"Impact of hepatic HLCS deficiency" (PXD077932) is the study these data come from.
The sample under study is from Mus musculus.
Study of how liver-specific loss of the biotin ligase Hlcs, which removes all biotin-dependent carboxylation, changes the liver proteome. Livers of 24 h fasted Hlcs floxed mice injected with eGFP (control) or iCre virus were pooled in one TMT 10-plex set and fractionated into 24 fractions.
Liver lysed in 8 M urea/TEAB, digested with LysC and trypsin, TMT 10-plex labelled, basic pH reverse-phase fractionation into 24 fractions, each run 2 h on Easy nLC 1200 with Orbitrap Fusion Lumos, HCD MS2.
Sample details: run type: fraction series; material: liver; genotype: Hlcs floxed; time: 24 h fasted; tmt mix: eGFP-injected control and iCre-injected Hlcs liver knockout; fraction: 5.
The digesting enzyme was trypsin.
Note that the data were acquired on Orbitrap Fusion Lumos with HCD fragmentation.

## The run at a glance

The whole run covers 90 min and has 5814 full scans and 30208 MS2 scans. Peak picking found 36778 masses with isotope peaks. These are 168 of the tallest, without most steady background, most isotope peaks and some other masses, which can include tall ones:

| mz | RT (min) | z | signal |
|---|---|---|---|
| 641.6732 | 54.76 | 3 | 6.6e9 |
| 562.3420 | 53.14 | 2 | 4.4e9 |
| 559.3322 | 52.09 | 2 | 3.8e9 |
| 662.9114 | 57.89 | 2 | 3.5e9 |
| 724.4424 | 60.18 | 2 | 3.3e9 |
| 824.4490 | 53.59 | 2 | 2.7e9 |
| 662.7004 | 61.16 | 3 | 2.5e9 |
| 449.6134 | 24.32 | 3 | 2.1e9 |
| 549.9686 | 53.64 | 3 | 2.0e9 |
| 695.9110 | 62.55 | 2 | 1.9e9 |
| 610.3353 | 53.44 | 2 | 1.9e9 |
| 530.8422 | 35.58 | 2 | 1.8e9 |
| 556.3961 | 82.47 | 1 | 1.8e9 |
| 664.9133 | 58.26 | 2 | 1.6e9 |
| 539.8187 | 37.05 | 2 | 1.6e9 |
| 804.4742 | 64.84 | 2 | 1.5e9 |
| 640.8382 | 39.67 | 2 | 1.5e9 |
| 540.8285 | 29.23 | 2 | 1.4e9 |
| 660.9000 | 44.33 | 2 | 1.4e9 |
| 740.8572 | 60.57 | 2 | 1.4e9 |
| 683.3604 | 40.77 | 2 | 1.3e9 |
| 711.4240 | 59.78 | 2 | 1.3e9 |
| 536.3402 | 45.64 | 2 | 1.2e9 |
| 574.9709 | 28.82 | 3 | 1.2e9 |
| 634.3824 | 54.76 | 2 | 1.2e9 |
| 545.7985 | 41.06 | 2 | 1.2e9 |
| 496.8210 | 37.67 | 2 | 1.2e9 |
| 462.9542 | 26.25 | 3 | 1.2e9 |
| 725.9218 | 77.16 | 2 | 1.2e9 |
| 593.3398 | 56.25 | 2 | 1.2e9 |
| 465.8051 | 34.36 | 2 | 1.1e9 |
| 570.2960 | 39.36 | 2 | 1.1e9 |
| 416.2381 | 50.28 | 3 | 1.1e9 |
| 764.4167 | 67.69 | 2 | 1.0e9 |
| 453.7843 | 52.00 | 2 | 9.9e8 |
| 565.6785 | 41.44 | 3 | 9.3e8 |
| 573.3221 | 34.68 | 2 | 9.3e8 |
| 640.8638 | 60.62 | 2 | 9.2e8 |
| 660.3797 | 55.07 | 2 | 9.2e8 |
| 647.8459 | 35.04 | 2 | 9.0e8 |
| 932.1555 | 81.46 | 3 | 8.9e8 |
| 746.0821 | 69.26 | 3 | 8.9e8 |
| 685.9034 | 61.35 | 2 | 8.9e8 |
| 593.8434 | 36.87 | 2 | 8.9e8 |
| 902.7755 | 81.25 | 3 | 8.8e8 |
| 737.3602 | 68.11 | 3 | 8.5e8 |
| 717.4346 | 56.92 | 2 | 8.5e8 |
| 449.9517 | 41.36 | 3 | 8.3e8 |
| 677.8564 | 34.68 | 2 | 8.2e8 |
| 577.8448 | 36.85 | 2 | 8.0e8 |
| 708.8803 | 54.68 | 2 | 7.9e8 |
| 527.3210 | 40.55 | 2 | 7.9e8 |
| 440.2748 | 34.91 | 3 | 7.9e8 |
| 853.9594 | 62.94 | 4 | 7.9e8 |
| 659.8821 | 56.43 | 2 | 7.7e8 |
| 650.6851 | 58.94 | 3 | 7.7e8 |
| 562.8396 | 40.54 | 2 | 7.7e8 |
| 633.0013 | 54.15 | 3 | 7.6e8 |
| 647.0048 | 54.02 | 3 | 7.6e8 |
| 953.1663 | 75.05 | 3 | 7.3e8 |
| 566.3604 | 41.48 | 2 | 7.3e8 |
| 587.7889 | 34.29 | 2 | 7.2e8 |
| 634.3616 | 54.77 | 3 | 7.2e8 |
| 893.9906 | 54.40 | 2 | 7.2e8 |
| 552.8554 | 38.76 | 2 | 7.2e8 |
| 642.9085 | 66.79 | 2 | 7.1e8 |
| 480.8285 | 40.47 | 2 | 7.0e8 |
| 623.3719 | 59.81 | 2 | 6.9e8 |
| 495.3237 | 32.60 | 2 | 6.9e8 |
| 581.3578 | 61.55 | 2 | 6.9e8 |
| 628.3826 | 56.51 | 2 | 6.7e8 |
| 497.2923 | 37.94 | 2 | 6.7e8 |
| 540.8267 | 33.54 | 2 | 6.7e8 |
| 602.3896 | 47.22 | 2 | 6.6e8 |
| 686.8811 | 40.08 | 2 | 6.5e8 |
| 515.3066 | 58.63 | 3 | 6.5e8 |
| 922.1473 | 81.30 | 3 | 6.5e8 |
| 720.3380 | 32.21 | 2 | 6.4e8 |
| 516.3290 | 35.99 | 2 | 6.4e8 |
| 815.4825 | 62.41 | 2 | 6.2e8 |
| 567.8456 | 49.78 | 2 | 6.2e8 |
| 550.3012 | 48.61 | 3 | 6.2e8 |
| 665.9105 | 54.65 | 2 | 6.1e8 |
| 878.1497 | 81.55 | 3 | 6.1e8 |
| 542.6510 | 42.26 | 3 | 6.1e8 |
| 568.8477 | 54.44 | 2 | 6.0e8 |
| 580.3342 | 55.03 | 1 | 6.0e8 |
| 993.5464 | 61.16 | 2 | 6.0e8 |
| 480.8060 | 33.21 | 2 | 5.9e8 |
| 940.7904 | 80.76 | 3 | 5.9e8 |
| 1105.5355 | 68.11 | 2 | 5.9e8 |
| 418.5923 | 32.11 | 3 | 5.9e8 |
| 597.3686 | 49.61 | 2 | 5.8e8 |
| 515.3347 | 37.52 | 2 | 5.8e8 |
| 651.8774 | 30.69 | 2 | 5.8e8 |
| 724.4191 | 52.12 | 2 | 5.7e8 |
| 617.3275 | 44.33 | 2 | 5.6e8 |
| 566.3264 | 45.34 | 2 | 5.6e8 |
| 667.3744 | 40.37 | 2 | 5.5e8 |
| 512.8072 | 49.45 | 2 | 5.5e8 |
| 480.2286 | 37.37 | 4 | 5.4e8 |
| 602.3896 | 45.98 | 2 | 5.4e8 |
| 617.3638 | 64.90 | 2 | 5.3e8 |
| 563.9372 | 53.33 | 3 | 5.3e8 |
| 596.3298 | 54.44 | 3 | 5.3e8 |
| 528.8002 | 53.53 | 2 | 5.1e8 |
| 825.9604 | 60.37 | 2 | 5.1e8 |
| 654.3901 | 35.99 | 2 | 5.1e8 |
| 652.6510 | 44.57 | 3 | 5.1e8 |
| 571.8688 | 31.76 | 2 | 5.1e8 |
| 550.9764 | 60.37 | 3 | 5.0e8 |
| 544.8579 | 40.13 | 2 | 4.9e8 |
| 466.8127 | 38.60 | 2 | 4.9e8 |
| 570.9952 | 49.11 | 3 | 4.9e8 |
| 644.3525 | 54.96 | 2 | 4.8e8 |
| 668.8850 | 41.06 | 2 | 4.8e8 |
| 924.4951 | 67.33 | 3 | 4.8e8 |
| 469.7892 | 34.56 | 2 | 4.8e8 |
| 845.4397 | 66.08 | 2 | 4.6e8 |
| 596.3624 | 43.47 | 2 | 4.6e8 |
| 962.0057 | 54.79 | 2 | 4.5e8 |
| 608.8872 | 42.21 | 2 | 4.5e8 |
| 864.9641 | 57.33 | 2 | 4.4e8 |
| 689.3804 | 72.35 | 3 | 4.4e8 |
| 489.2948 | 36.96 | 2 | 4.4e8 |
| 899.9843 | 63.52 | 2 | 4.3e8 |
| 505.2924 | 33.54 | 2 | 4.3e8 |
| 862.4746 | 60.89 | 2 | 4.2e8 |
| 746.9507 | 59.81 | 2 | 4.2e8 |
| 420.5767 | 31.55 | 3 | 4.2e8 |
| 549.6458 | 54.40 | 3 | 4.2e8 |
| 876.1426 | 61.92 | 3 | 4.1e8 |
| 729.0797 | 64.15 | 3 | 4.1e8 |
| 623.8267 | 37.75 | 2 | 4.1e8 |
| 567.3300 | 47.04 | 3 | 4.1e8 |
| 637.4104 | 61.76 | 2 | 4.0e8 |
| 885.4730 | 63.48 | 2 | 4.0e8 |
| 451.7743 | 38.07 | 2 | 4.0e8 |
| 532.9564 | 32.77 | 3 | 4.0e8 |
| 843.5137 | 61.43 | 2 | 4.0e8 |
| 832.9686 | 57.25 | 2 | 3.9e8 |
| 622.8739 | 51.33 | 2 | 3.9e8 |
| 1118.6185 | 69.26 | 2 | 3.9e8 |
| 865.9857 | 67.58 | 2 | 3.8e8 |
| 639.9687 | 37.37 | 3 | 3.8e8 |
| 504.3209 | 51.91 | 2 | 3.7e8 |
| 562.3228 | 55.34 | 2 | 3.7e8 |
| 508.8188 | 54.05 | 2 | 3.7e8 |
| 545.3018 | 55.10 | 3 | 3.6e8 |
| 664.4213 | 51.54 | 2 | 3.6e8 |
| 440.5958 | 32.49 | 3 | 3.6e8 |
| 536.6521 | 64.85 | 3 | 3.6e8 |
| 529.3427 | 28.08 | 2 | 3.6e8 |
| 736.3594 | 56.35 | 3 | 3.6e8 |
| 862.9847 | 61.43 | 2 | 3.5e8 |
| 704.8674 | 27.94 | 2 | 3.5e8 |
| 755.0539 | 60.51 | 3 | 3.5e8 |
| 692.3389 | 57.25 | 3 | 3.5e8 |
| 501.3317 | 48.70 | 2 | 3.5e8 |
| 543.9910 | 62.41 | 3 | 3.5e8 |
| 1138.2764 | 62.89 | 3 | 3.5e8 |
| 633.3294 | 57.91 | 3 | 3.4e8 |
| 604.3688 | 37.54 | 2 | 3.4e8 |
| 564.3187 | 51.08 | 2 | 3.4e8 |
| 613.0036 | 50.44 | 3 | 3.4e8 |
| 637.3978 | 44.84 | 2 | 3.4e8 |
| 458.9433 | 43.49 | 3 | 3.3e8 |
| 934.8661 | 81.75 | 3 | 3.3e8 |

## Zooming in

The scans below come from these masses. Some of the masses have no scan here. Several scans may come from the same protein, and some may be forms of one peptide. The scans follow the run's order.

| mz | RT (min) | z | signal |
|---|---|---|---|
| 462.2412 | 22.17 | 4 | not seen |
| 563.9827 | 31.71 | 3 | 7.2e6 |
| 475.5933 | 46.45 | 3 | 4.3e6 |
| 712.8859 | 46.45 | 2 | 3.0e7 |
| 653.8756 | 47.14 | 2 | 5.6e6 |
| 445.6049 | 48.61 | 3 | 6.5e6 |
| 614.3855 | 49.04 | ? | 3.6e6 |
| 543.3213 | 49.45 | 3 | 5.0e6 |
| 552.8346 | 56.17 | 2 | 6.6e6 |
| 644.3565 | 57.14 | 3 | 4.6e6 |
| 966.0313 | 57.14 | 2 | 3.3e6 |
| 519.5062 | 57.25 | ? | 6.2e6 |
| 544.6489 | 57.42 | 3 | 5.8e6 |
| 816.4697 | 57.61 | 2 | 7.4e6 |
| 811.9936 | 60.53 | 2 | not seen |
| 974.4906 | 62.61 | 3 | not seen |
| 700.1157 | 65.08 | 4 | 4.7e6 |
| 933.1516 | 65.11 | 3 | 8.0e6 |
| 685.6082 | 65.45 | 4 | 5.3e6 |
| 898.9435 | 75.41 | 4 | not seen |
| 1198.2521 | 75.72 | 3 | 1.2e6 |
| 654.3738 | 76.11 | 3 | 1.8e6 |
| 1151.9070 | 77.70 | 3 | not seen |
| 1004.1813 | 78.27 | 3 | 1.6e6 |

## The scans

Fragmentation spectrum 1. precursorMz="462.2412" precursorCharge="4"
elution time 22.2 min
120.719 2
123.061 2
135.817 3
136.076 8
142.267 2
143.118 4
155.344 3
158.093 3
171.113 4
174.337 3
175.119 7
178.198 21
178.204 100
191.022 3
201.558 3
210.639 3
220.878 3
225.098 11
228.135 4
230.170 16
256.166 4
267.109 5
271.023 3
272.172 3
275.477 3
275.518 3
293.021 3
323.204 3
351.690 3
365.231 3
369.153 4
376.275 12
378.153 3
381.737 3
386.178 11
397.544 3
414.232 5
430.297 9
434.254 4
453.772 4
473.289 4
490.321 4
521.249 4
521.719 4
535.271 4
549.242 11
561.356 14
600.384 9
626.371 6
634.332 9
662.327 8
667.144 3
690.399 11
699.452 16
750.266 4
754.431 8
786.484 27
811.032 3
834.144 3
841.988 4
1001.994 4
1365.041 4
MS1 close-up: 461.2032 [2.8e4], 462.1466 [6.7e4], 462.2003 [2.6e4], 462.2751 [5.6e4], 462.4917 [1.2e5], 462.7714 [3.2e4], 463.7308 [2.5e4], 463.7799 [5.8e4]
Proposed sequence: NDRYIVNGSHEANK(+229.16) (0.99)
Peak identities: intact tag at 230.170 | y3 at 561.356 | y1 at 376.275 | b3 at 386.178 | b4 at 549.242 | y4 at 690.399 | a5 at 634.332 | b5 at 662.327 | Imm-Y at 136.076 | y5^2 at 414.232 | a4 at 521.249 | b3-NH3 at 369.153 | y2 at 490.321 | y2-NH3 at 473.289

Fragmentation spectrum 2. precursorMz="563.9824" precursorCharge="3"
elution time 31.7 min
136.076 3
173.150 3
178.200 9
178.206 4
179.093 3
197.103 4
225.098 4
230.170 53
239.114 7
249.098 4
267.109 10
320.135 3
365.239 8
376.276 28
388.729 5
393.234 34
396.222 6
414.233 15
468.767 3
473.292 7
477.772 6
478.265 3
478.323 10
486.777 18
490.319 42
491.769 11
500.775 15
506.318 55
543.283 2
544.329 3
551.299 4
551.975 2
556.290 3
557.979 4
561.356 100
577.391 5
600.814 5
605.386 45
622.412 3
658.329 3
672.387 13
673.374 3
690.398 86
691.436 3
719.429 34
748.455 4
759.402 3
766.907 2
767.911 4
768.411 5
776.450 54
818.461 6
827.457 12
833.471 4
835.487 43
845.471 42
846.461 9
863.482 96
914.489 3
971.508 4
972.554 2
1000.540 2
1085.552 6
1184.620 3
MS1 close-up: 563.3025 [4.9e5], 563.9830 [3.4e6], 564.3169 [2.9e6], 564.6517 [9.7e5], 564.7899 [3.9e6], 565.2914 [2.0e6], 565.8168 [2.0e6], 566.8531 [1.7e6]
Against scan 1, this peptide measures about 156.01 Da lighter. Recurring here: that scan's y1, y2, y3, y4 and y5^2. Shifted by that mass: that scan's b4 to 393.234 (b1 here), b5 to 506.318 (b2 here).
Proposed sequence: (+229.16)-YIVNGSHEANK(+229.16) (0.99)
Peak identities: y3 at 561.356 | b6 at 863.482 | y4 at 690.398 | b2 at 506.318 | b5 at 776.450 | intact tag at 230.170 | b3 at 605.386 | a6 at 835.487 | b6-H2O at 845.471 | y2 at 490.319 | b4 at 719.429 | b1 at 393.234 | y1 at 376.276 | y5^2 at 414.233 | b7^2 at 500.775 | y4-H2O at 672.387 | y5 at 827.457 | b7-H2O^2 at 491.769 | internal-HE at 267.109 | a2 at 478.323 | b6-NH3 at 846.461 | a1 at 365.239 | internal-HE-CO at 239.114 | y2-NH3 at 473.292 | y8 at 1085.552 | b9^2 at 600.814 | a3 at 577.391 | internal-SH at 225.098 | internal-HE-H2O at 249.098 | y7 at 971.508 | parent-H2O^3 at 557.979 | a5 at 748.455 | internal-SH-CO at 197.103 | y3-NH3 at 544.329 | b8-H2O^2 at 556.290 | y4-NH3 at 673.374 | y6 at 914.489 | a4 at 691.436 | y9 at 1184.620 | Imm-Y at 136.076 | b7 at 1000.540 | y8^2 at 543.283

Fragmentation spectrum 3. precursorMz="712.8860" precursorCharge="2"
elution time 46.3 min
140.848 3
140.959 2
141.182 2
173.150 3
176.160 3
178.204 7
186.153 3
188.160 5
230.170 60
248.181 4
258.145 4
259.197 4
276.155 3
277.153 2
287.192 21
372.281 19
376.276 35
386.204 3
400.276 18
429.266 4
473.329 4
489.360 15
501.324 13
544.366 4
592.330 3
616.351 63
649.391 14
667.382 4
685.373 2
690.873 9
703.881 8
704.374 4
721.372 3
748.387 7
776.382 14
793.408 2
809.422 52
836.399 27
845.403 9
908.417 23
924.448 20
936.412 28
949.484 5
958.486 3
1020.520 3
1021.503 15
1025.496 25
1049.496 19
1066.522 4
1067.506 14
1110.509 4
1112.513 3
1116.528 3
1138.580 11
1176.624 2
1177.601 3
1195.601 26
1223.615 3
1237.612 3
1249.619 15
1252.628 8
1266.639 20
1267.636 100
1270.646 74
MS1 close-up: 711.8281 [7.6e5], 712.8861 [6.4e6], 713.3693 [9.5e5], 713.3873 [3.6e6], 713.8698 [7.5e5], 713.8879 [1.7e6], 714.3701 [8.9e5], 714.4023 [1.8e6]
Proposed sequence: (+229.16)-GLTDC(+57.02)C(+57.02)LK(+229.16) (0.99)
Peak identities: b4 at 616.351 | intact tag at 230.170 | y4 at 809.422 | y1 at 376.276 | b6 at 936.412 | y6 at 1025.496 | a6 at 908.417 | b1 at 287.192 | y5 at 924.448 | a2 at 372.281 | b7 at 1049.496 | b2 at 400.276 | a7 at 1021.503 | y2 at 489.360 | b5 at 776.382 | y3 at 649.391 | b3 at 501.324 | y7 at 1138.580 | parent-H2O^2 at 703.881 | a5 at 748.387 | parent-NH3^2 at 704.374 | a1 at 259.197 | a3 at 473.329

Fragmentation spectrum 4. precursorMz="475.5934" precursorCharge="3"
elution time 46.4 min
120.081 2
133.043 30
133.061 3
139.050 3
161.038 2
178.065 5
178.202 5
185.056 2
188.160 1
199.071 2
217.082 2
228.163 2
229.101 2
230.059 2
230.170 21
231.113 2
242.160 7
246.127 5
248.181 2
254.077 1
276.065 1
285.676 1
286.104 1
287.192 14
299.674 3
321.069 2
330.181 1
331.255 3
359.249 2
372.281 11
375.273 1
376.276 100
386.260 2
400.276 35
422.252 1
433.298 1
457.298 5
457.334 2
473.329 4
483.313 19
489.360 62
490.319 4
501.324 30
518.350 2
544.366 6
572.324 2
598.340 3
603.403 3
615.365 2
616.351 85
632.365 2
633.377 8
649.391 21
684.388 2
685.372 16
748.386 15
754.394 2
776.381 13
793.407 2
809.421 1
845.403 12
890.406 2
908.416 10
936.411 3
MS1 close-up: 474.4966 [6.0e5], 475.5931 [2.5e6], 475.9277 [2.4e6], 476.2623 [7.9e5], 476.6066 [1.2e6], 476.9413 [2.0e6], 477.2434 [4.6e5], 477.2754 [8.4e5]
Same neutral mass as scan 3, at another charge and at about the same time. Shared peaks include scan 3's b3, b4, b5, b6, y1, y2, y3 and y4.
Proposed sequence: (+229.16)-GLTDC(+57.02)C(+57.02)LK(+229.16) (0.99)
Peak identities: y1 at 376.276 | b4 at 616.351 | y2 at 489.360 | b2 at 400.276 | Imm-C(cam) at 133.043 | b3 at 501.324 | y3 at 649.391 | intact tag at 230.170 | b3-H2O at 483.313 | a5 at 748.386 | b1 at 287.192 | b5 at 776.381 | a2 at 372.281 | a6 at 908.416 | a3 at 473.329 | b6 at 936.411 | b4-H2O at 598.340 | internal-TD-H2O at 199.071 | y3-NH3 at 632.365 | y1-NH3 at 359.249 | internal-C(+57.02)C(+57.02) at 321.069 | internal-TD at 217.082 | y4 at 809.421 | internal-DC(+57.02) at 276.065

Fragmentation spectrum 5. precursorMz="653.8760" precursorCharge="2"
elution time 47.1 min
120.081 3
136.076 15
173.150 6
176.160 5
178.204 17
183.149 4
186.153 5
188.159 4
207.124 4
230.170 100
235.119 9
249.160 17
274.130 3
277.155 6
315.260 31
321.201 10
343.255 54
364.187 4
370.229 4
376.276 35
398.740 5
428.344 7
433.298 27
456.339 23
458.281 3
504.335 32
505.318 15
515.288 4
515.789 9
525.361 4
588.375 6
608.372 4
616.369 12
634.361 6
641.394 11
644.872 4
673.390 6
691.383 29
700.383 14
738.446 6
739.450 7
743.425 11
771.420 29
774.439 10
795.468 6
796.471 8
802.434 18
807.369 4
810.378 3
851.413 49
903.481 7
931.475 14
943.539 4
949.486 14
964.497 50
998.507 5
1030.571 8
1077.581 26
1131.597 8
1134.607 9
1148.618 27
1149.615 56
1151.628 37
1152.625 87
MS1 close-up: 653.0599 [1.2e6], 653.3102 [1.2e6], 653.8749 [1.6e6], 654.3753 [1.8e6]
Proposed sequence: (+229.16)-LLC(+57.02)GEEK(+229.16) (0.99)
Peak identities: intact tag at 230.170 | b1 at 343.255 | y6 at 964.497 | y5 at 851.413 | y1 at 376.276 | a1 at 315.260 | y4 at 691.383 | b2 at 456.339 | b5 at 802.434 | y2 at 505.318 | b6 at 931.475 | b3 at 616.369 | a5 at 774.439 | a6 at 903.481 | a2 at 428.344 | a3 at 588.375 | b4 at 673.390 | y3 at 634.361 | parent-H2O^2 at 644.872

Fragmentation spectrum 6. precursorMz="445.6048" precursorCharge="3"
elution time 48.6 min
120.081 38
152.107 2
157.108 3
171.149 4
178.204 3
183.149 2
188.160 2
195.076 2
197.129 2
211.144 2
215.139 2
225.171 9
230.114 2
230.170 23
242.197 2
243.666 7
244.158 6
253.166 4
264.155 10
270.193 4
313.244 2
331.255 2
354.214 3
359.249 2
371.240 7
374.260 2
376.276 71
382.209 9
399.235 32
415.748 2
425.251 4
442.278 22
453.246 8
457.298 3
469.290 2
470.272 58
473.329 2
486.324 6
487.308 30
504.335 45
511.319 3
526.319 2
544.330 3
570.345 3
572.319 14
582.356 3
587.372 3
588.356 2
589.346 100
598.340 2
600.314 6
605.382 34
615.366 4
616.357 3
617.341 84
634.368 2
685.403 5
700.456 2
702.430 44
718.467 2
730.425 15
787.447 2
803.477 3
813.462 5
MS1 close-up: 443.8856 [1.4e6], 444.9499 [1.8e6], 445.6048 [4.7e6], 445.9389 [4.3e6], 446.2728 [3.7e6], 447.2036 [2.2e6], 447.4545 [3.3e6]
Proposed sequence: RLEAFLTQK(+229.16) (0.99)
Peak identities: a5 at 589.346 | b5 at 617.341 | y1 at 376.276 | b4 at 470.272 | y2 at 504.335 | a6 at 702.430 | Imm-F at 120.081 | y3 at 605.382 | b3 at 399.235 | y2-NH3 at 487.308 | intact tag at 230.170 | a4 at 442.278 | b6 at 730.425 | b3-NH3 at 382.209 | b4-NH3 at 453.246 | a3 at 371.240 | y2-NH3^2 at 244.158 | b5-NH3 at 600.314 | y2-H2O at 486.324 | b7-H2O at 813.462 | b2-NH3 at 253.166 | b2 at 270.193 | y3-H2O at 587.372 | internal-TQ at 230.114 | y4-H2O at 700.456 | y4 at 718.467 | y1-NH3 at 359.249 | internal-LT at 215.139 | internal-LT-H2O at 197.129 | a2 at 242.197 | y3-NH3 at 588.356

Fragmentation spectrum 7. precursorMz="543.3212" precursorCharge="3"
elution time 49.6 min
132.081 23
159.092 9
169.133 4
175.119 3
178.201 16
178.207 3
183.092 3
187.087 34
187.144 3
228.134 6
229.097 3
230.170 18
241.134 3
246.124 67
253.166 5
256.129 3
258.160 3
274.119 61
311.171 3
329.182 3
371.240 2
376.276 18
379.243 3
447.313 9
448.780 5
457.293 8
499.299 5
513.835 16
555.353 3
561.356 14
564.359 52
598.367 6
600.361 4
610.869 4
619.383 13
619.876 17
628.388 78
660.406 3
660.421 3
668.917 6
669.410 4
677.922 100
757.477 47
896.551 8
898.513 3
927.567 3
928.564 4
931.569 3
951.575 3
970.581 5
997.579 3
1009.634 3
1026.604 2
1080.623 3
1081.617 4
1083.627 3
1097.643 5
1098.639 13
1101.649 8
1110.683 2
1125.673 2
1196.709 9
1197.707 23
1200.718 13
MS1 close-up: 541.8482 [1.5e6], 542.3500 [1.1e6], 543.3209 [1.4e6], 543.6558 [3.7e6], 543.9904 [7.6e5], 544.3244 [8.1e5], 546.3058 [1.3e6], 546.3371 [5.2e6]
Proposed sequence: SWVQTLRPVNAK(+229.16) (0.99)
Peak identities: y10^2 at 677.922 | y9^2 at 628.388 | a2 at 246.124 | b2 at 274.119 | y8^2 at 564.359 | y5 at 757.477 | intact tag at 230.170 | y1 at 376.276 | y9-NH3^2 at 619.876 | y7^2 at 513.835 | y3 at 561.356 | y9-H2O^2 at 619.383 | y2 at 447.313 | Imm-W at 159.092 | y6^2 at 457.293 | y6-NH3 at 896.551 | y10-H2O^2 at 668.917 | internal-VQ at 228.134 | internal-QTLR at 499.299 | y6-NH3^2 at 448.780 | y10-NH3^2 at 669.410 | y5^2 at 379.243 | y4 at 660.421 | internal-VQT at 329.182 | y8-H2O^2 at 555.353 | internal-PVN at 311.171 | y7-NH3 at 1009.634 | y8-NH3 at 1110.683 | internal-TLR at 371.240

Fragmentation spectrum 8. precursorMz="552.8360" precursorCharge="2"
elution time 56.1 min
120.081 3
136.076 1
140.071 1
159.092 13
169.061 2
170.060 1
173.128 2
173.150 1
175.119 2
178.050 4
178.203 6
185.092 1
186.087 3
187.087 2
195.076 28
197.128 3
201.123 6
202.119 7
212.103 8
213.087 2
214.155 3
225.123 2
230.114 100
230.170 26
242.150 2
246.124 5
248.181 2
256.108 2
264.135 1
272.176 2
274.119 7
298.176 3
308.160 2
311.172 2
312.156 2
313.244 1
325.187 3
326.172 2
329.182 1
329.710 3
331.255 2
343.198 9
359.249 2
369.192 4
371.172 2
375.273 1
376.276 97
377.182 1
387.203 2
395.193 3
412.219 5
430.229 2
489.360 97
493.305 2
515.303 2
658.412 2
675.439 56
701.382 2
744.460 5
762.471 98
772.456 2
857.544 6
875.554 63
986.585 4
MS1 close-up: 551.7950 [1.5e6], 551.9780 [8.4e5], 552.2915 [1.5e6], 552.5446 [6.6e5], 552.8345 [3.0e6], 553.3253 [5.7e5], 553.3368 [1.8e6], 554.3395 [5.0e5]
Proposed sequence: TQLSWLK(+229.16) (0.99)
Peak identities: b2 at 230.114 | y4 at 762.471 | y1 at 376.276 | y2 at 489.360 | y5 at 875.554 | y3 at 675.439 | intact tag at 230.170 | Imm-W at 159.092 | b3 at 343.198 | b2-H2O at 212.103 | a2 at 202.119 | internal-SW at 274.119 | y5-H2O at 857.544 | internal-LS at 201.123 | y4-H2O at 744.460 | internal-SW-CO at 246.124 | b4-H2O at 412.219 | internal-LSW-H2O at 369.192 | y6-NH3 at 986.585 | b3-H2O at 325.187 | internal-QL-CO at 214.155 | b2-NH3 at 213.087 | internal-LS-CO at 173.128 | y3-NH3 at 658.412 | b4 at 430.229 | internal-QL at 242.150 | y6-H2O^2 at 493.305 | internal-LSW at 387.203 | b3-NH3 at 326.172 | internal-SW-H2O at 256.108 | internal-QLS-H2O at 311.172 | y1-NH3 at 359.249 | internal-QLS at 329.182

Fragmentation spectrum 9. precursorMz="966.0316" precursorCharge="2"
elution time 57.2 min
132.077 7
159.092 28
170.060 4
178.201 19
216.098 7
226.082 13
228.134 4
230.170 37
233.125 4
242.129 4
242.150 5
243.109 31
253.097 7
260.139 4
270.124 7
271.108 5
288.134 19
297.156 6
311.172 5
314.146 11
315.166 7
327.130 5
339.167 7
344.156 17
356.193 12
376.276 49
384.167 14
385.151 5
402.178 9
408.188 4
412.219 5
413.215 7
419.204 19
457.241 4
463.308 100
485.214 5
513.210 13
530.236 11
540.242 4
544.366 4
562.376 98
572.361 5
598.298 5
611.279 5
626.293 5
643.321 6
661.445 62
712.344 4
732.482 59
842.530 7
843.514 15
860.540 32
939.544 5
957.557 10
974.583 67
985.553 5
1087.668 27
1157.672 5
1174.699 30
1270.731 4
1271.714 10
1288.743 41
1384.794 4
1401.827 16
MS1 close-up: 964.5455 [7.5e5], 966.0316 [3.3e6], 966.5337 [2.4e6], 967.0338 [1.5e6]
Proposed sequence: WTNQLNSLNQAVVSK(+229.16) (0.99)
Peak identities: y2 at 463.308 | y3 at 562.376 | y7 at 974.583 | y4 at 661.445 | y5 at 732.482 | y1 at 376.276 | y10 at 1288.743 | intact tag at 230.170 | y6 at 860.540 | internal-NQ at 243.109 | y9 at 1174.699 | Imm-W at 159.092 | y8 at 1087.668 | b2 at 288.134 | internal-TNQ at 344.156 | y11 at 1401.827 | y6-NH3 at 843.514 | b3-H2O at 384.167 | b4-NH3 at 513.210 | internal-NQL at 356.193 | internal-NQA at 314.146 | b4 at 530.236 | y7-NH3 at 957.557 | y10-NH3 at 1271.714 | b3 at 402.178 | internal-NQAV at 413.215 | b2-H2O at 270.124 | internal-TN at 216.098 | internal-LNS at 315.166 | y6-H2O at 842.530 | b5 at 643.321 | internal-LNS-H2O at 297.156 | b3-NH3 at 385.151 | b5-NH3 at 626.293 | internal-QL at 242.150 | y9-NH3 at 1157.672 | y3-H2O at 544.366 | internal-LN at 228.134 | y10-H2O at 1270.731 | y11-NH3 at 1384.794 | a2 at 260.139 | internal-TNQL at 457.241

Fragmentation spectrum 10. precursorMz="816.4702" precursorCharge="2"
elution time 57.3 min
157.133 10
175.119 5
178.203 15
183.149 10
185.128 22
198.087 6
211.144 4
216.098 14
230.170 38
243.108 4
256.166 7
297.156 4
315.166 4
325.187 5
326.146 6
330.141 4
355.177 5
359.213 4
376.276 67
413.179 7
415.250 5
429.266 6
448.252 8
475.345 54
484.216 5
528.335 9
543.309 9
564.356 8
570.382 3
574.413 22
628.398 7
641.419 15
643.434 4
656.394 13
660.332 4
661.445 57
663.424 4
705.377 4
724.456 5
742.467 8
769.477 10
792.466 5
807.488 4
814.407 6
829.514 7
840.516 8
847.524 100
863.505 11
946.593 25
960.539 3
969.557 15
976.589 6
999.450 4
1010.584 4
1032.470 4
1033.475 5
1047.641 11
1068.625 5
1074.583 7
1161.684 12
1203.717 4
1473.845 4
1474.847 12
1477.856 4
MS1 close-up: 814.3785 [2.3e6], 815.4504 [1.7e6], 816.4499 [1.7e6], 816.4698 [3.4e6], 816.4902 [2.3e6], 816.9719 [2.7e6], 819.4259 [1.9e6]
Proposed sequence: IAASQNTVWSVVK(+229.16) (0.99)
Peak identities: y5 at 847.524 | y1 at 376.276 | y4 at 661.445 | y2 at 475.345 | intact tag at 230.170 | y6 at 946.593 | y3 at 574.413 | b2 at 185.128 | internal-SQ at 216.098 | y8 at 1161.684 | y7 at 1047.641 | a2 at 157.133 | b3 at 256.166 | y5-H2O at 829.514 | internal-SQ-H2O at 198.087 | b4-H2O at 325.187 | internal-QN at 243.108 | internal-SQN at 330.141 | y4-H2O at 643.434 | internal-NTV at 315.166 | internal-NTV-H2O at 297.156

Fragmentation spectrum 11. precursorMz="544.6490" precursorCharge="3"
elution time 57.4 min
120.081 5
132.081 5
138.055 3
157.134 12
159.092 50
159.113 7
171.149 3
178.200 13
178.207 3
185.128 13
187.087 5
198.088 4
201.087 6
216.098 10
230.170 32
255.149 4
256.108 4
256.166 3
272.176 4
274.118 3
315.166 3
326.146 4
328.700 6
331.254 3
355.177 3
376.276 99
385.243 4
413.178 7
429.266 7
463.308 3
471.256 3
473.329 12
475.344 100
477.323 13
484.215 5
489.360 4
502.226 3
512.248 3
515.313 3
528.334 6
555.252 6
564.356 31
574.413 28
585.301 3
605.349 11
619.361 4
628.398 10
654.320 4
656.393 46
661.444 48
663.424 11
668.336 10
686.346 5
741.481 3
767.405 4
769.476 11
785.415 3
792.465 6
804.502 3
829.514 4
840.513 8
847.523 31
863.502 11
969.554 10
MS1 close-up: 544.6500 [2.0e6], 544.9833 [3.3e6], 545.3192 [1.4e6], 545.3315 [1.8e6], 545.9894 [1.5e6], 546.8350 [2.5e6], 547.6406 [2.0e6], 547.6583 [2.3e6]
Same neutral mass as scan 10, at another charge and at about the same time. Recurring here: scan 10's b2, b3, y1, y2, y3, y4 and y5.
Proposed sequence: IAASQNTVWSVVK(+229.16) (0.99)
Peak identities: y2 at 475.344 | y1 at 376.276 | Imm-W at 159.092 | y4 at 661.444 | intact tag at 230.170 | y5 at 847.523 | y3 at 574.413 | b2 at 185.128 | a2 at 157.134 | internal-SQ at 216.098 | b7-H2O at 668.336 | b7 at 686.346 | internal-SQ-H2O at 198.088 | internal-WS-H2O at 256.108 | y5-H2O at 829.514 | b8-H2O at 767.405 | b6 at 585.301 | internal-WS at 274.118 | b8 at 785.415 | b5 at 471.256 | b3 at 256.166 | internal-NTV at 315.166 | y7-H2O^2 at 515.313

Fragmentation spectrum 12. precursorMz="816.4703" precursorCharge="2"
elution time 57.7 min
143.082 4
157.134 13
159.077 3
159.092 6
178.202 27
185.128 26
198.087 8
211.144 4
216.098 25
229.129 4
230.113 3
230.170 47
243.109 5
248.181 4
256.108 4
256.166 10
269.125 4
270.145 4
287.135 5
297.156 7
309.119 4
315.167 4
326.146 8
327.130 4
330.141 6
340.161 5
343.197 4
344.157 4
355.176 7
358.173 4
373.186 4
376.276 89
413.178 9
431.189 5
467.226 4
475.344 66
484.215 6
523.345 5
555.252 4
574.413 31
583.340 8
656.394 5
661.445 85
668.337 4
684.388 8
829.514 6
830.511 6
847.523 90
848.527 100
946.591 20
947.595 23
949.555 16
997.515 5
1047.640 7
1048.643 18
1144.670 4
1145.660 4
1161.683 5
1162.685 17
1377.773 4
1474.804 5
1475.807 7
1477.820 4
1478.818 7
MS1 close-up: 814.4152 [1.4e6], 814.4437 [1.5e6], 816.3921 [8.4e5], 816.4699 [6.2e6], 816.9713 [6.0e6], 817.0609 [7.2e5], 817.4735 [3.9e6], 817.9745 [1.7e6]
The same precursor as scan 10 and at about the same time. The peaks in common include scan 10's y1, y2, y3, y4, y5, y6, y7 and y8.
Proposed sequence: IAASQNTVWSVVK(+229.16) (0.99)
Peak identities: y5 at 847.523 | y1 at 376.276 | y4 at 661.445 | y2 at 475.344 | intact tag at 230.170 | y3 at 574.413 | b2 at 185.128 | internal-SQ at 216.098 | y6 isotope at 947.595 | y6 at 946.591 | a2 at 157.134 | b3 at 256.166 | internal-SQ-H2O at 198.087 | internal-QNT-H2O at 326.146 | internal-VWS-H2O at 355.176 | y7 at 1047.640 | internal-NTV-H2O at 297.156 | Imm-W at 159.092 | y5-H2O isotope at 830.511 | internal-SQN at 330.141 | y5-H2O at 829.514 | internal-QN at 243.109 | y8 at 1161.683 | internal-SQNT at 431.189 | internal-ASQ at 287.135 | internal-NTV at 315.167 | internal-ASQ-H2O at 269.125 | internal-AA at 143.082 | internal-QNT at 344.157 | b4 at 343.197 | internal-VWS at 373.186 | b7-H2O at 668.337 | internal-AASQ at 358.173 | internal-AAS at 230.113 | internal-AS at 159.077

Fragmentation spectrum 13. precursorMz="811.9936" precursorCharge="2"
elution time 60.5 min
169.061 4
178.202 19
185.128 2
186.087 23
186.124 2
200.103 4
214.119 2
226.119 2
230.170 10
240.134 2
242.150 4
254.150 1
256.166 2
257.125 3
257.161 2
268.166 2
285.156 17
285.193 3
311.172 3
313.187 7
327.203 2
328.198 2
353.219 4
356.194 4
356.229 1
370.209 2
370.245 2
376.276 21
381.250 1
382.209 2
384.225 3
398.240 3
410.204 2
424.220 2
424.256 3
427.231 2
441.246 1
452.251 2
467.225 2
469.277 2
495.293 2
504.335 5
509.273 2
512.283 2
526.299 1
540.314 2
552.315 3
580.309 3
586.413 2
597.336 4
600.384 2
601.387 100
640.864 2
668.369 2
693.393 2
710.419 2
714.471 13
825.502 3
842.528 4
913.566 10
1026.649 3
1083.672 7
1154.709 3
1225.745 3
Proposed sequence: ANVIAAGLAQIPQK(+229.16) (0.99)
Peak identities: y3 at 601.387 | b2 at 186.087 | y1 at 376.276 | b3 at 285.156 | y4 at 714.471 | intact tag at 230.170 | y6 at 913.566 | internal-LAQ at 313.187 | y8 at 1083.672 | y2 at 504.335 | y5 at 842.528 | internal-AQ at 200.103 | b7 at 597.336 | internal-QI at 242.150 | b2-NH3 at 169.061 | y5-NH3 at 825.502 | b4 at 398.240 | y7 at 1026.649 | b7-NH3 at 580.309 | y9 at 1154.709 | y10 at 1225.745 | internal-NV at 214.119 | internal-NVI at 327.203 | internal-PQ at 226.119 | b5 at 469.277 | internal-NV-CO at 186.124 | b8 at 710.419 | a3 at 257.161 | b5-NH3 at 452.251 | internal-IAA at 256.166 | b8-NH3 at 693.393 | internal-IA at 185.128 | a4 at 370.245 | internal-GLAQ at 370.209 | b6 at 540.314

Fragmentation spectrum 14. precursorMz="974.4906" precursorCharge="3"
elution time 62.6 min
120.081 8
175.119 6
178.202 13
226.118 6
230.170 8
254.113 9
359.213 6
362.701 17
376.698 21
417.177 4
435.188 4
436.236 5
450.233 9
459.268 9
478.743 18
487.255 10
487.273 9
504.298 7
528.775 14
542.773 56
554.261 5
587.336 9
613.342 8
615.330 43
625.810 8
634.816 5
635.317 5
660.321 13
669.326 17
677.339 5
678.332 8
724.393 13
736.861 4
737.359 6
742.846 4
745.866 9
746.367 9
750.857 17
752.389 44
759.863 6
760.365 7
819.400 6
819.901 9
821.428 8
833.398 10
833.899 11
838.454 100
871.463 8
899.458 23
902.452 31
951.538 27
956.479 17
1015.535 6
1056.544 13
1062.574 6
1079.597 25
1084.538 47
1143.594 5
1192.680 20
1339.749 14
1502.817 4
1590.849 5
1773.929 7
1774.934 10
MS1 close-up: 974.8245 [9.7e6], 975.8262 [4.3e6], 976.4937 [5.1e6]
Proposed sequence: (+229.16)-EQQHFGQPSSYFLQLPQAM(+15.99)GLNR (0.99)
Peak identities: y8-CH4SO at 838.454 | b7^2 at 542.773 | b7 at 1084.538 | b4 at 752.389 | b3 at 615.330 | y8 at 902.452 | y9-CH4SO at 951.538 | y10-CH4SO at 1079.597 | b5 at 899.458 | b4^2 at 376.698 | y11-CH4SO at 1192.680 | b6^2 at 478.743 | b11-H2O^2 at 750.857 | b10-H2O^2 at 669.326 | b6 at 956.479 | y12-CH4SO at 1339.749 | a7 at 1056.544 | a4 at 724.393 | b12^2 isotope at 833.899 | y16-CH4SO isotope at 1774.934 | b12^2 at 833.398 | a3 at 587.336 | y4 at 459.268 | b5^2 at 450.233 | b2 at 487.273 | Imm-F at 120.081 | a5 at 871.463 | y6-CH4SO at 613.342 | b10^2 at 678.332 | b9-H2O^2 at 625.810 | intact tag at 230.170 | y16-CH4SO at 1773.929 | b11^2 isotope at 760.365 | b1 at 359.213 | b11^2 at 759.863 | y1 at 175.119 | y9 at 1015.535 | internal-QP at 226.118 | b9^2 isotope at 635.317 | y6 at 677.339 | b9^2 at 634.816 | y10 at 1143.594 | y13-CH4SO at 1502.817 | internal-PSSY at 435.188

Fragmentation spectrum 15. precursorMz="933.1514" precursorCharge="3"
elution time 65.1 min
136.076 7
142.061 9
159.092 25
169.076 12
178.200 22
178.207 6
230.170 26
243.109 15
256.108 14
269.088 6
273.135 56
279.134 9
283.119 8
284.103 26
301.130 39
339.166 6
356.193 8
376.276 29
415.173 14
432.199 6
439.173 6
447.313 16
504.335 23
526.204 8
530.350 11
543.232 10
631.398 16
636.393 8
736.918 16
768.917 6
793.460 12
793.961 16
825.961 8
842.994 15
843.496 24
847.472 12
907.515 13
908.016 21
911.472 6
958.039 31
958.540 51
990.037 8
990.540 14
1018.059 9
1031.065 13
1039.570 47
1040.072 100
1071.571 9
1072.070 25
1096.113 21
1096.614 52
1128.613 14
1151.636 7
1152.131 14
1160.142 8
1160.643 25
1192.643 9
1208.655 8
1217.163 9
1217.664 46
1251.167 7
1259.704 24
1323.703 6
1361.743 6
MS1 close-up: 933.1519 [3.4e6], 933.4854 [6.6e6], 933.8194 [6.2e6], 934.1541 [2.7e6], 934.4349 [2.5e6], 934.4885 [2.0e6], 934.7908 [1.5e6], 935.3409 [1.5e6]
Proposed sequence: NWNQLYTEVLGRPTTLSETM(+15.99)AK(+229.16) (0.90)
Peak identities: y17-CH4SO^2 isotope at 1040.072 | a2 at 273.135 | y16-CH4SO^2 isotope at 958.540 | y17-CH4SO^2 at 1039.570 | b2 at 301.130 | y16-CH4SO^2 at 958.039 | y1 at 376.276 | intact tag at 230.170 | b2-NH3 at 284.103 | Imm-W at 159.092 | y10-CH4SO at 1259.704 | y4-CH4SO at 631.398 | y12-CH4SO^2 at 736.918 | y2 at 447.313 | y16^2 isotope at 990.540 | b3 at 415.173 | y6-CH4SO at 847.472 | y3-CH4SO at 530.350 | b4 at 543.232 | y17^2 at 1071.571 | b4-NH3 at 526.204 | b2-H2O at 283.119 | y16^2 at 990.037 | internal-NQL at 356.193 | Imm-Y at 136.076 | y10 at 1323.703 | y12^2 at 768.917 | y6 at 911.472

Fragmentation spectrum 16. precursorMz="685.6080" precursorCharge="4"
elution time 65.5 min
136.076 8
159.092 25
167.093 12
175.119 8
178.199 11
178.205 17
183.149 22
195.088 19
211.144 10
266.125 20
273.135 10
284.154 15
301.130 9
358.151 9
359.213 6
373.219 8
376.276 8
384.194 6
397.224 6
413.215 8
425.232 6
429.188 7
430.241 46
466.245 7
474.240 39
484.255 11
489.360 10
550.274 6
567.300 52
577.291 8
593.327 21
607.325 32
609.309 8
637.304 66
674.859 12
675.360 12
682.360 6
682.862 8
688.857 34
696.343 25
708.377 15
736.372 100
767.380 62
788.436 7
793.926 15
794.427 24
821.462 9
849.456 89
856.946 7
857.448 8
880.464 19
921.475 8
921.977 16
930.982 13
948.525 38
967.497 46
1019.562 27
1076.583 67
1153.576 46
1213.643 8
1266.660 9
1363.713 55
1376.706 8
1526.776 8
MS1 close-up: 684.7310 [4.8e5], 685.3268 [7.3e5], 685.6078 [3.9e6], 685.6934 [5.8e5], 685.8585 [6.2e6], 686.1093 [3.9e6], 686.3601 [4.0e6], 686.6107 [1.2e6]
Proposed sequence: (+229.16)-EDYVLVAGHYPIWSIAEHGPTR (0.99)
Peak identities: b4 at 736.372 | b5 at 849.456 | b8 at 1076.583 | b3 at 637.304 | y7 at 767.380 | y12 at 1363.713 | y5 at 567.300 | y10 at 1153.576 | y4 at 430.241 | y9 at 967.497 | b2 at 474.240 | b6 at 948.525 | b10^2 at 688.857 | b9^2 at 607.325 | b7 at 1019.562 | y6 at 696.343 | Imm-W at 159.092 | b12^2 isotope at 794.427 | internal-PI-CO at 183.149 | internal-AGH at 266.125 | y8 at 880.464 | internal-GH at 195.088 | b14-H2O^2 isotope at 921.977 | b12^2 at 793.926 | y5^2 at 284.154 | a4 at 708.377 | internal-GH-CO at 167.093 | y9^2 at 484.255 | internal-PI at 211.144 | internal-HY-CO at 273.135 | a5 at 821.462 | internal-HY at 301.130 | y11 at 1266.660 | internal-GHY at 358.151 | y3 at 373.219 | Imm-Y at 136.076 | b14-H2O^2 at 921.475 | b9 at 1213.643 | b10 at 1376.706 | y1 at 175.119 | y13 at 1526.776 | a3 at 609.309 | y12^2 isotope at 682.862 | y4-NH3 at 413.215 | y10^2 at 577.291 | internal-AGHY at 429.188 | y12^2 at 682.360 | internal-PIW at 397.224 | b1 at 359.213 | y5-NH3 at 550.274 | y7^2 at 384.194

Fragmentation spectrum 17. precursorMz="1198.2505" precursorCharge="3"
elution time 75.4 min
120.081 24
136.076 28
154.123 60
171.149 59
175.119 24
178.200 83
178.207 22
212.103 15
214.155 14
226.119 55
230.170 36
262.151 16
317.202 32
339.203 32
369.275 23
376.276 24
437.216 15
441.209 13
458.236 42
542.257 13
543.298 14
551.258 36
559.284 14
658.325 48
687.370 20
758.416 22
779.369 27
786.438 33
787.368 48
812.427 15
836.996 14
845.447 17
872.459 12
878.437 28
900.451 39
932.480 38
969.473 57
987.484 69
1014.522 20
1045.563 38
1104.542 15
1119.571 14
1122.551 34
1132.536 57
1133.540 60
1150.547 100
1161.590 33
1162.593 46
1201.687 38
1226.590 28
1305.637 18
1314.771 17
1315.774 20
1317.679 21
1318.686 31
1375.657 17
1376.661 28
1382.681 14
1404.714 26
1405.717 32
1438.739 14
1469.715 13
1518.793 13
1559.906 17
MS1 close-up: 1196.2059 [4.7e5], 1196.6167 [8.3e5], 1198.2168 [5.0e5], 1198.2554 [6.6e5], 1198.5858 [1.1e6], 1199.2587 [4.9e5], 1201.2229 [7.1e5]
Proposed sequence: (+229.16)-SPEDELSYPQLFTAGM(+15.99)LSGVFTTGIM(+15.99)TPGER (0.90)
Peak identities: b8 at 1150.547 | b7 at 987.484 | b8-H2O isotope at 1133.540 | b7-H2O at 969.473 | b8-H2O at 1132.536 | b5 at 787.368 | b4 at 658.325 | y11-CH4SO isotope at 1162.593 | y4 at 458.236 | b6 at 900.451 | intact tag at 230.170 | a8 at 1122.551 | y11-CH4SO at 1161.590 | internal-PQL at 339.203 | y14-CH4SO isotope at 1405.717 | b1 at 317.202 | y13-CH4SO isotope at 1318.686 | Imm-Y at 136.076 | y14-CH4SO at 1404.714 | Imm-F at 120.081 | y1 at 175.119 | y13-CH4SO at 1317.679 | y10-CH4SO at 1014.522 | b10 at 1375.657 | y8-CH4SO at 812.427 | y5 at 559.284 | b3 at 543.298 | y4-NH3 at 441.209 | y5-NH3 at 542.257 | a6 at 872.459

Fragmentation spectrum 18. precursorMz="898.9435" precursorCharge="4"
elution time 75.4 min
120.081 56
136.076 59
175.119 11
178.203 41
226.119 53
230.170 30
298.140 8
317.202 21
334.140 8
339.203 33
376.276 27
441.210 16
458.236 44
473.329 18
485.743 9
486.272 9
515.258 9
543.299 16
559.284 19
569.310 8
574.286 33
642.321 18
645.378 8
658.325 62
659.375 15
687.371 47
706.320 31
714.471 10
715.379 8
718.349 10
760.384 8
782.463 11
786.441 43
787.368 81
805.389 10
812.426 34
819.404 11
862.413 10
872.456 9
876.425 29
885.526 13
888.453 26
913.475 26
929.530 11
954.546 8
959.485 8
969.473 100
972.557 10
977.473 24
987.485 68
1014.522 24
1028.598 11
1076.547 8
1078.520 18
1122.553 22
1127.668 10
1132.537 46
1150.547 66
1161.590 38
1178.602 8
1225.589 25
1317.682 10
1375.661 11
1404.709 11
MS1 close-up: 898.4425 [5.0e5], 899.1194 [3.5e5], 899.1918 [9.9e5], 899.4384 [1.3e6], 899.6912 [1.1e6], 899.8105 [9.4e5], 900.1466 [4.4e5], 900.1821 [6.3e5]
The same neutral mass as scan 17, at another charge and at about the same time. Recurring here: that scan's b4, b5, b7, b8, b10, y1, y4 and y5.
Proposed sequence: (+229.16)-SPEDELSYPQLFTAGM(+15.99)LSGVFTTGIM(+15.99)TPGER (0.99)
Peak identities: b7-H2O at 969.473 | b5 at 787.368 | b7 at 987.485 | b8 at 1150.547 | b4 at 658.325 | Imm-Y at 136.076 | Imm-F at 120.081 | internal-PQ at 226.119 | b8-H2O at 1132.537 | y4 at 458.236 | y11-CH4SO at 1161.590 | y8-CH4SO at 812.426 | internal-PQL at 339.203 | y6 at 706.320 | intact tag at 230.170 | y8 at 876.425 | y9-CH4SO at 913.475 | y11 at 1225.589 | y9 at 977.473 | y10-CH4SO at 1014.522 | a8 at 1122.553 | b1 at 317.202 | y5 at 559.284 | y10 at 1078.520 | y6-CH4SO at 642.321 | b3 at 543.299 | y4-NH3 at 441.210 | y7 at 819.404 | y14-CH4SO at 1404.709 | y1 at 175.119 | b10 at 1375.661 | y13-CH4SO at 1317.682 | internal-PQLF at 486.272 | a7 at 959.485

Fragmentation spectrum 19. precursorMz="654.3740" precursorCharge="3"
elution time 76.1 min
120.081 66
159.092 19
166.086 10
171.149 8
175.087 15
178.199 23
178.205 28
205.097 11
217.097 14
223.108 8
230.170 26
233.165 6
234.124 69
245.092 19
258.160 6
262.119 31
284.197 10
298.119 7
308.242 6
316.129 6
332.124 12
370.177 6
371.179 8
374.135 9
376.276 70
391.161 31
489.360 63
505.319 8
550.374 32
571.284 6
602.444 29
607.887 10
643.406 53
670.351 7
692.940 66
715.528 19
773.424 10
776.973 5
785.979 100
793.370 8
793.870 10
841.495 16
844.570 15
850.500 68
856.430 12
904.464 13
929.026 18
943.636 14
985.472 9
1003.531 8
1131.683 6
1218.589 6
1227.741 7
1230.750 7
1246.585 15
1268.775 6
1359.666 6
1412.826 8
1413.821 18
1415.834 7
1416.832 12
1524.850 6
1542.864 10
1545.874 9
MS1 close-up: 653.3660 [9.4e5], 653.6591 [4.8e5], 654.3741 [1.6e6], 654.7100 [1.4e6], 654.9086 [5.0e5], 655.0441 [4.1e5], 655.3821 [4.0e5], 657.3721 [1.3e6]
Proposed sequence: NFEWVADRVELLLK(+229.16) (0.99)
Peak identities: y11^2 at 785.979 | y1 at 376.276 | a2 at 234.124 | y12^2 at 850.500 | y10^2 at 692.940 | Imm-F at 120.081 | y2 at 489.360 | y9^2 at 643.406 | y7^2 at 550.374 | b3 at 391.161 | b2 at 262.119 | y3 at 602.444 | intact tag at 230.170 | b2-NH3 at 245.092 | Imm-W at 159.092 | y4 at 715.528 | y12-H2O^2 at 841.495 | b10 at 1246.585 | y5 at 844.570 | y6 at 943.636 | y8^2 at 607.887 | b3-NH3 at 374.135 | internal-EW-H2O at 298.119 | b11 at 1359.666 | internal-EW at 316.129 | a10 at 1218.589 | y9-NH3 at 1268.775 | y11-H2O^2 at 776.973

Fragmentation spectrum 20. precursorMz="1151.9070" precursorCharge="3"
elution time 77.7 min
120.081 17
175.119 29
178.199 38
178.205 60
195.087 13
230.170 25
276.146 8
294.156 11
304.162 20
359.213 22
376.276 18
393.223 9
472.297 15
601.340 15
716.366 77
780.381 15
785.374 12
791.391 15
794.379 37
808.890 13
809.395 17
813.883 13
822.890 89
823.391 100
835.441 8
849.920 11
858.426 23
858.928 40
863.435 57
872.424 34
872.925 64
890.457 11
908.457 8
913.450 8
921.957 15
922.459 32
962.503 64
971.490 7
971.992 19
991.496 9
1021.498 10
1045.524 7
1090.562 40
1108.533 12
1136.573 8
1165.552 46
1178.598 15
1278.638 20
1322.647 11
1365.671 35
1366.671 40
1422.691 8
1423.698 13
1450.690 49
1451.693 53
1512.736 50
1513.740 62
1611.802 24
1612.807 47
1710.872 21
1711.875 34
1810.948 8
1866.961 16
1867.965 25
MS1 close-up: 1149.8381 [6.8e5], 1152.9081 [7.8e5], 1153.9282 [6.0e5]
Proposed sequence: (+229.16)-EIEDFVQSSGEHGVVVFSLGSMVGSITEER (0.99)
Peak identities: b13^2 isotope at 823.391 | b13^2 at 822.890 | b4 at 716.366 | b6 at 962.503 | b14^2 isotope at 872.925 | y14 isotope at 1513.740 | b5 at 863.435 | b11 isotope at 1451.693 | y14 at 1512.736 | b11 at 1450.690 | y11 at 1165.552 | y13 isotope at 1366.671 | b7 at 1090.562 | b12^2 at 794.379 | y13 at 1365.671 | y16 isotope at 1711.875 | b14^2 at 872.424 | b15^2 isotope at 922.459 | y1 at 175.119 | intact tag at 230.170 | y18 isotope at 1867.965 | y15 at 1611.802 | b1 at 359.213 | y16 at 1710.872 | y2 at 304.162 | y12 at 1278.638 | Imm-F at 120.081 | y18 at 1866.961 | y7 at 791.391 | b15^2 at 921.957 | b2 at 472.297 | b3 at 601.340 | a11 isotope at 1423.698 | b13-H2O^2 at 813.883 | internal-HG at 195.087 | b12-H2O^2 at 785.374 | y10 at 1108.533 | y8 at 890.457 | internal-HGV at 294.156 | y9 at 1021.498 | internal-HGVV at 393.223 | b15-NH3^2 at 913.450 | b19-NH3^2 at 1136.573 | a5 at 835.441 | a11 at 1422.691 | b16^2 at 971.490

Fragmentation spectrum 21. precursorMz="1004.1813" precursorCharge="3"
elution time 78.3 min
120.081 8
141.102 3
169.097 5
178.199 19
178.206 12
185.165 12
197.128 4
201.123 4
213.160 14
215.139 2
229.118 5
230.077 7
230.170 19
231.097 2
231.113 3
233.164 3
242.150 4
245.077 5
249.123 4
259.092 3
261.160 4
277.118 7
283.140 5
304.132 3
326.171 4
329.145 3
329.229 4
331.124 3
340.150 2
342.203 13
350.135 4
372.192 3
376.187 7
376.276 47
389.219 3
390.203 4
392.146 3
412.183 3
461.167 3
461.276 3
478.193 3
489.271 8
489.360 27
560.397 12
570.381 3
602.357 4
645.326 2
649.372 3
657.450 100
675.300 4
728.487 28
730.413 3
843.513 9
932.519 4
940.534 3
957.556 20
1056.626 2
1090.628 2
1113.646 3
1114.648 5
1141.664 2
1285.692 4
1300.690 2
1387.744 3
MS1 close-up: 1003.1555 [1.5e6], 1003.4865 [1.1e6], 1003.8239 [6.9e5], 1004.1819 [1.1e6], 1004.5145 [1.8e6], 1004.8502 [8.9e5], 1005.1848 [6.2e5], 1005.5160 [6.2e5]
Proposed sequence: IVEFLQSFDEITAMTGDGVNDAPALK(+229.16) (0.99)
Peak identities: y4 at 657.450 | y1 at 376.276 | y5 at 728.487 | y2 at 489.360 | y7 at 957.556 | intact tag at 230.170 | b2 at 213.160 | b3 at 342.203 | y3 at 560.397 | a2 at 185.165 | y6 at 843.513 | Imm-F at 120.081 | b4 at 489.271 | internal-VEF at 376.187 | internal-ND at 230.077 | internal-EF at 277.118 | internal-DE at 245.077 | internal-VE at 229.118 | internal-AP at 169.097 | y4^2 at 329.229 | y11 at 1285.692 | internal-LQ at 242.150 | internal-VE-CO at 201.123 | internal-EFL at 390.203 | internal-EF-CO at 249.123 | internal-SFD at 350.135 | internal-FL at 261.160 | internal-IT-H2O at 197.128 | b5 at 602.357 | internal-EFL-H2O at 372.192 | y7-NH3 at 940.534 | internal-FLQ at 389.219 | a4 at 461.276 | internal-AP-CO at 141.102 | b6 at 730.413 | internal-TGDG at 331.124 | internal-FL-CO at 233.164 | internal-VND at 329.145 | internal-QSFD at 478.193 | y9 at 1113.646 | internal-FDE at 392.146 | internal-TAM at 304.132 | y8 at 1056.626 | internal-IT at 215.139

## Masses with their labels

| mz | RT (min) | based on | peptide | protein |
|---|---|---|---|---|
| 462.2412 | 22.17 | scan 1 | NDRYIVNGSHEANK(+229.16) | Eif5 |
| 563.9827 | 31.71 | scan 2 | (+229.16)-YIVNGSHEANK(+229.16) | Eif5 |
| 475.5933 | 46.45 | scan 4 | (+229.16)-GLTDC(+57.02)C(+57.02)LK(+229.16) | Slc25a15 |
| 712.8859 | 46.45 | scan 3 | (+229.16)-GLTDC(+57.02)C(+57.02)LK(+229.16) | Slc25a15 |
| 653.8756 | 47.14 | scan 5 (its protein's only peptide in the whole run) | (+229.16)-LLC(+57.02)GEEK(+229.16) | Rimoc1 (rests on one peptide) |
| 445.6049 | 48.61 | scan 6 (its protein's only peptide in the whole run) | RLEAFLTQK(+229.16) | Map2k1 (or a close relative) (rests on one peptide) |
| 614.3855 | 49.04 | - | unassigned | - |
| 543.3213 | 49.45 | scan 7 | SWVQTLRPVNAK(+229.16) | Tpp2 |
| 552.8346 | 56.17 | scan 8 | TQLSWLK(+229.16) | Acp5 |
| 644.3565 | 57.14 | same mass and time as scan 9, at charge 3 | WTNQLNSLNQAVVSK(+229.16) | Cops2 |
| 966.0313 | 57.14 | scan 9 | WTNQLNSLNQAVVSK(+229.16) | Cops2 |
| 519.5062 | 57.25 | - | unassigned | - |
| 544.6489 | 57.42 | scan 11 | IAASQNTVWSVVK(+229.16) | Slc25a15 |
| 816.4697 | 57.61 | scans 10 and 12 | IAASQNTVWSVVK(+229.16) | Slc25a15 |
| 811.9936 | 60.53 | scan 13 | ANVIAAGLAQIPQK(+229.16) | Ugt2b34 |
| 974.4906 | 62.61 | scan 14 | (+229.16)-EQQHFGQPSSYFLQLPQAM(+15.99)GLNR | Kyat1 |
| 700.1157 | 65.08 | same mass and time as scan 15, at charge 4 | NWNQLYTEVLGRPTTLSETM(+15.99)AK(+229.16) | Ugt2b34 |
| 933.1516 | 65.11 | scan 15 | NWNQLYTEVLGRPTTLSETM(+15.99)AK(+229.16) | Ugt2b34 |
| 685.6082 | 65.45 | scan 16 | (+229.16)-EDYVLVAGHYPIWSIAEHGPTR | Acp5 |
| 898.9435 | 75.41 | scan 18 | (+229.16)-SPEDELSYPQLFTAGM(+15.99)LSGVFTTGIM(+15.99)TPGER | Slc25a20 |
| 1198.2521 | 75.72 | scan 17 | (+229.16)-SPEDELSYPQLFTAGM(+15.99)LSGVFTTGIM(+15.99)TPGER | Slc25a20 |
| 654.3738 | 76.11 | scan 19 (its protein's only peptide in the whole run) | NFEWVADRVELLLK(+229.16) | Paics (rests on one peptide) |
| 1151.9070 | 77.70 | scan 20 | (+229.16)-EIEDFVQSSGEHGVVVFSLGSMVGSITEER | Ugt2b34 |
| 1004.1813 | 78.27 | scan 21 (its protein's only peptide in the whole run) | IVEFLQSFDEITAMTGDGVNDAPALK(+229.16) | Atp2a2 (rests on one peptide) |

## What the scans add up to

- Scans 1 and 2: 2 peptides of Eukaryotic translation initiation factor 5 (Eif5, P59325). These scans cover residues 71-84 of its 429 residues.
- Scans 3, 4, 10, 11 and 12: 2 peptides of Mitochondrial ornithine transporter 1 (Slc25a15, Q9WVD5). These scans cover residues 46-53 and 146-158 of its 301 residues.
- Scans 8 and 16: 2 peptides of Tartrate-resistant acid phosphatase type 5 (Acp5, Q05117). These scans cover residues 185-191 and 199-220 of its 327 residues.
- Scans 13, 15 and 20: 3 peptides of UDP-glucuronosyltransferase (Ugt2b34, Q8K154). These scans cover residues 234-255 and 294-337 of its 532 residues.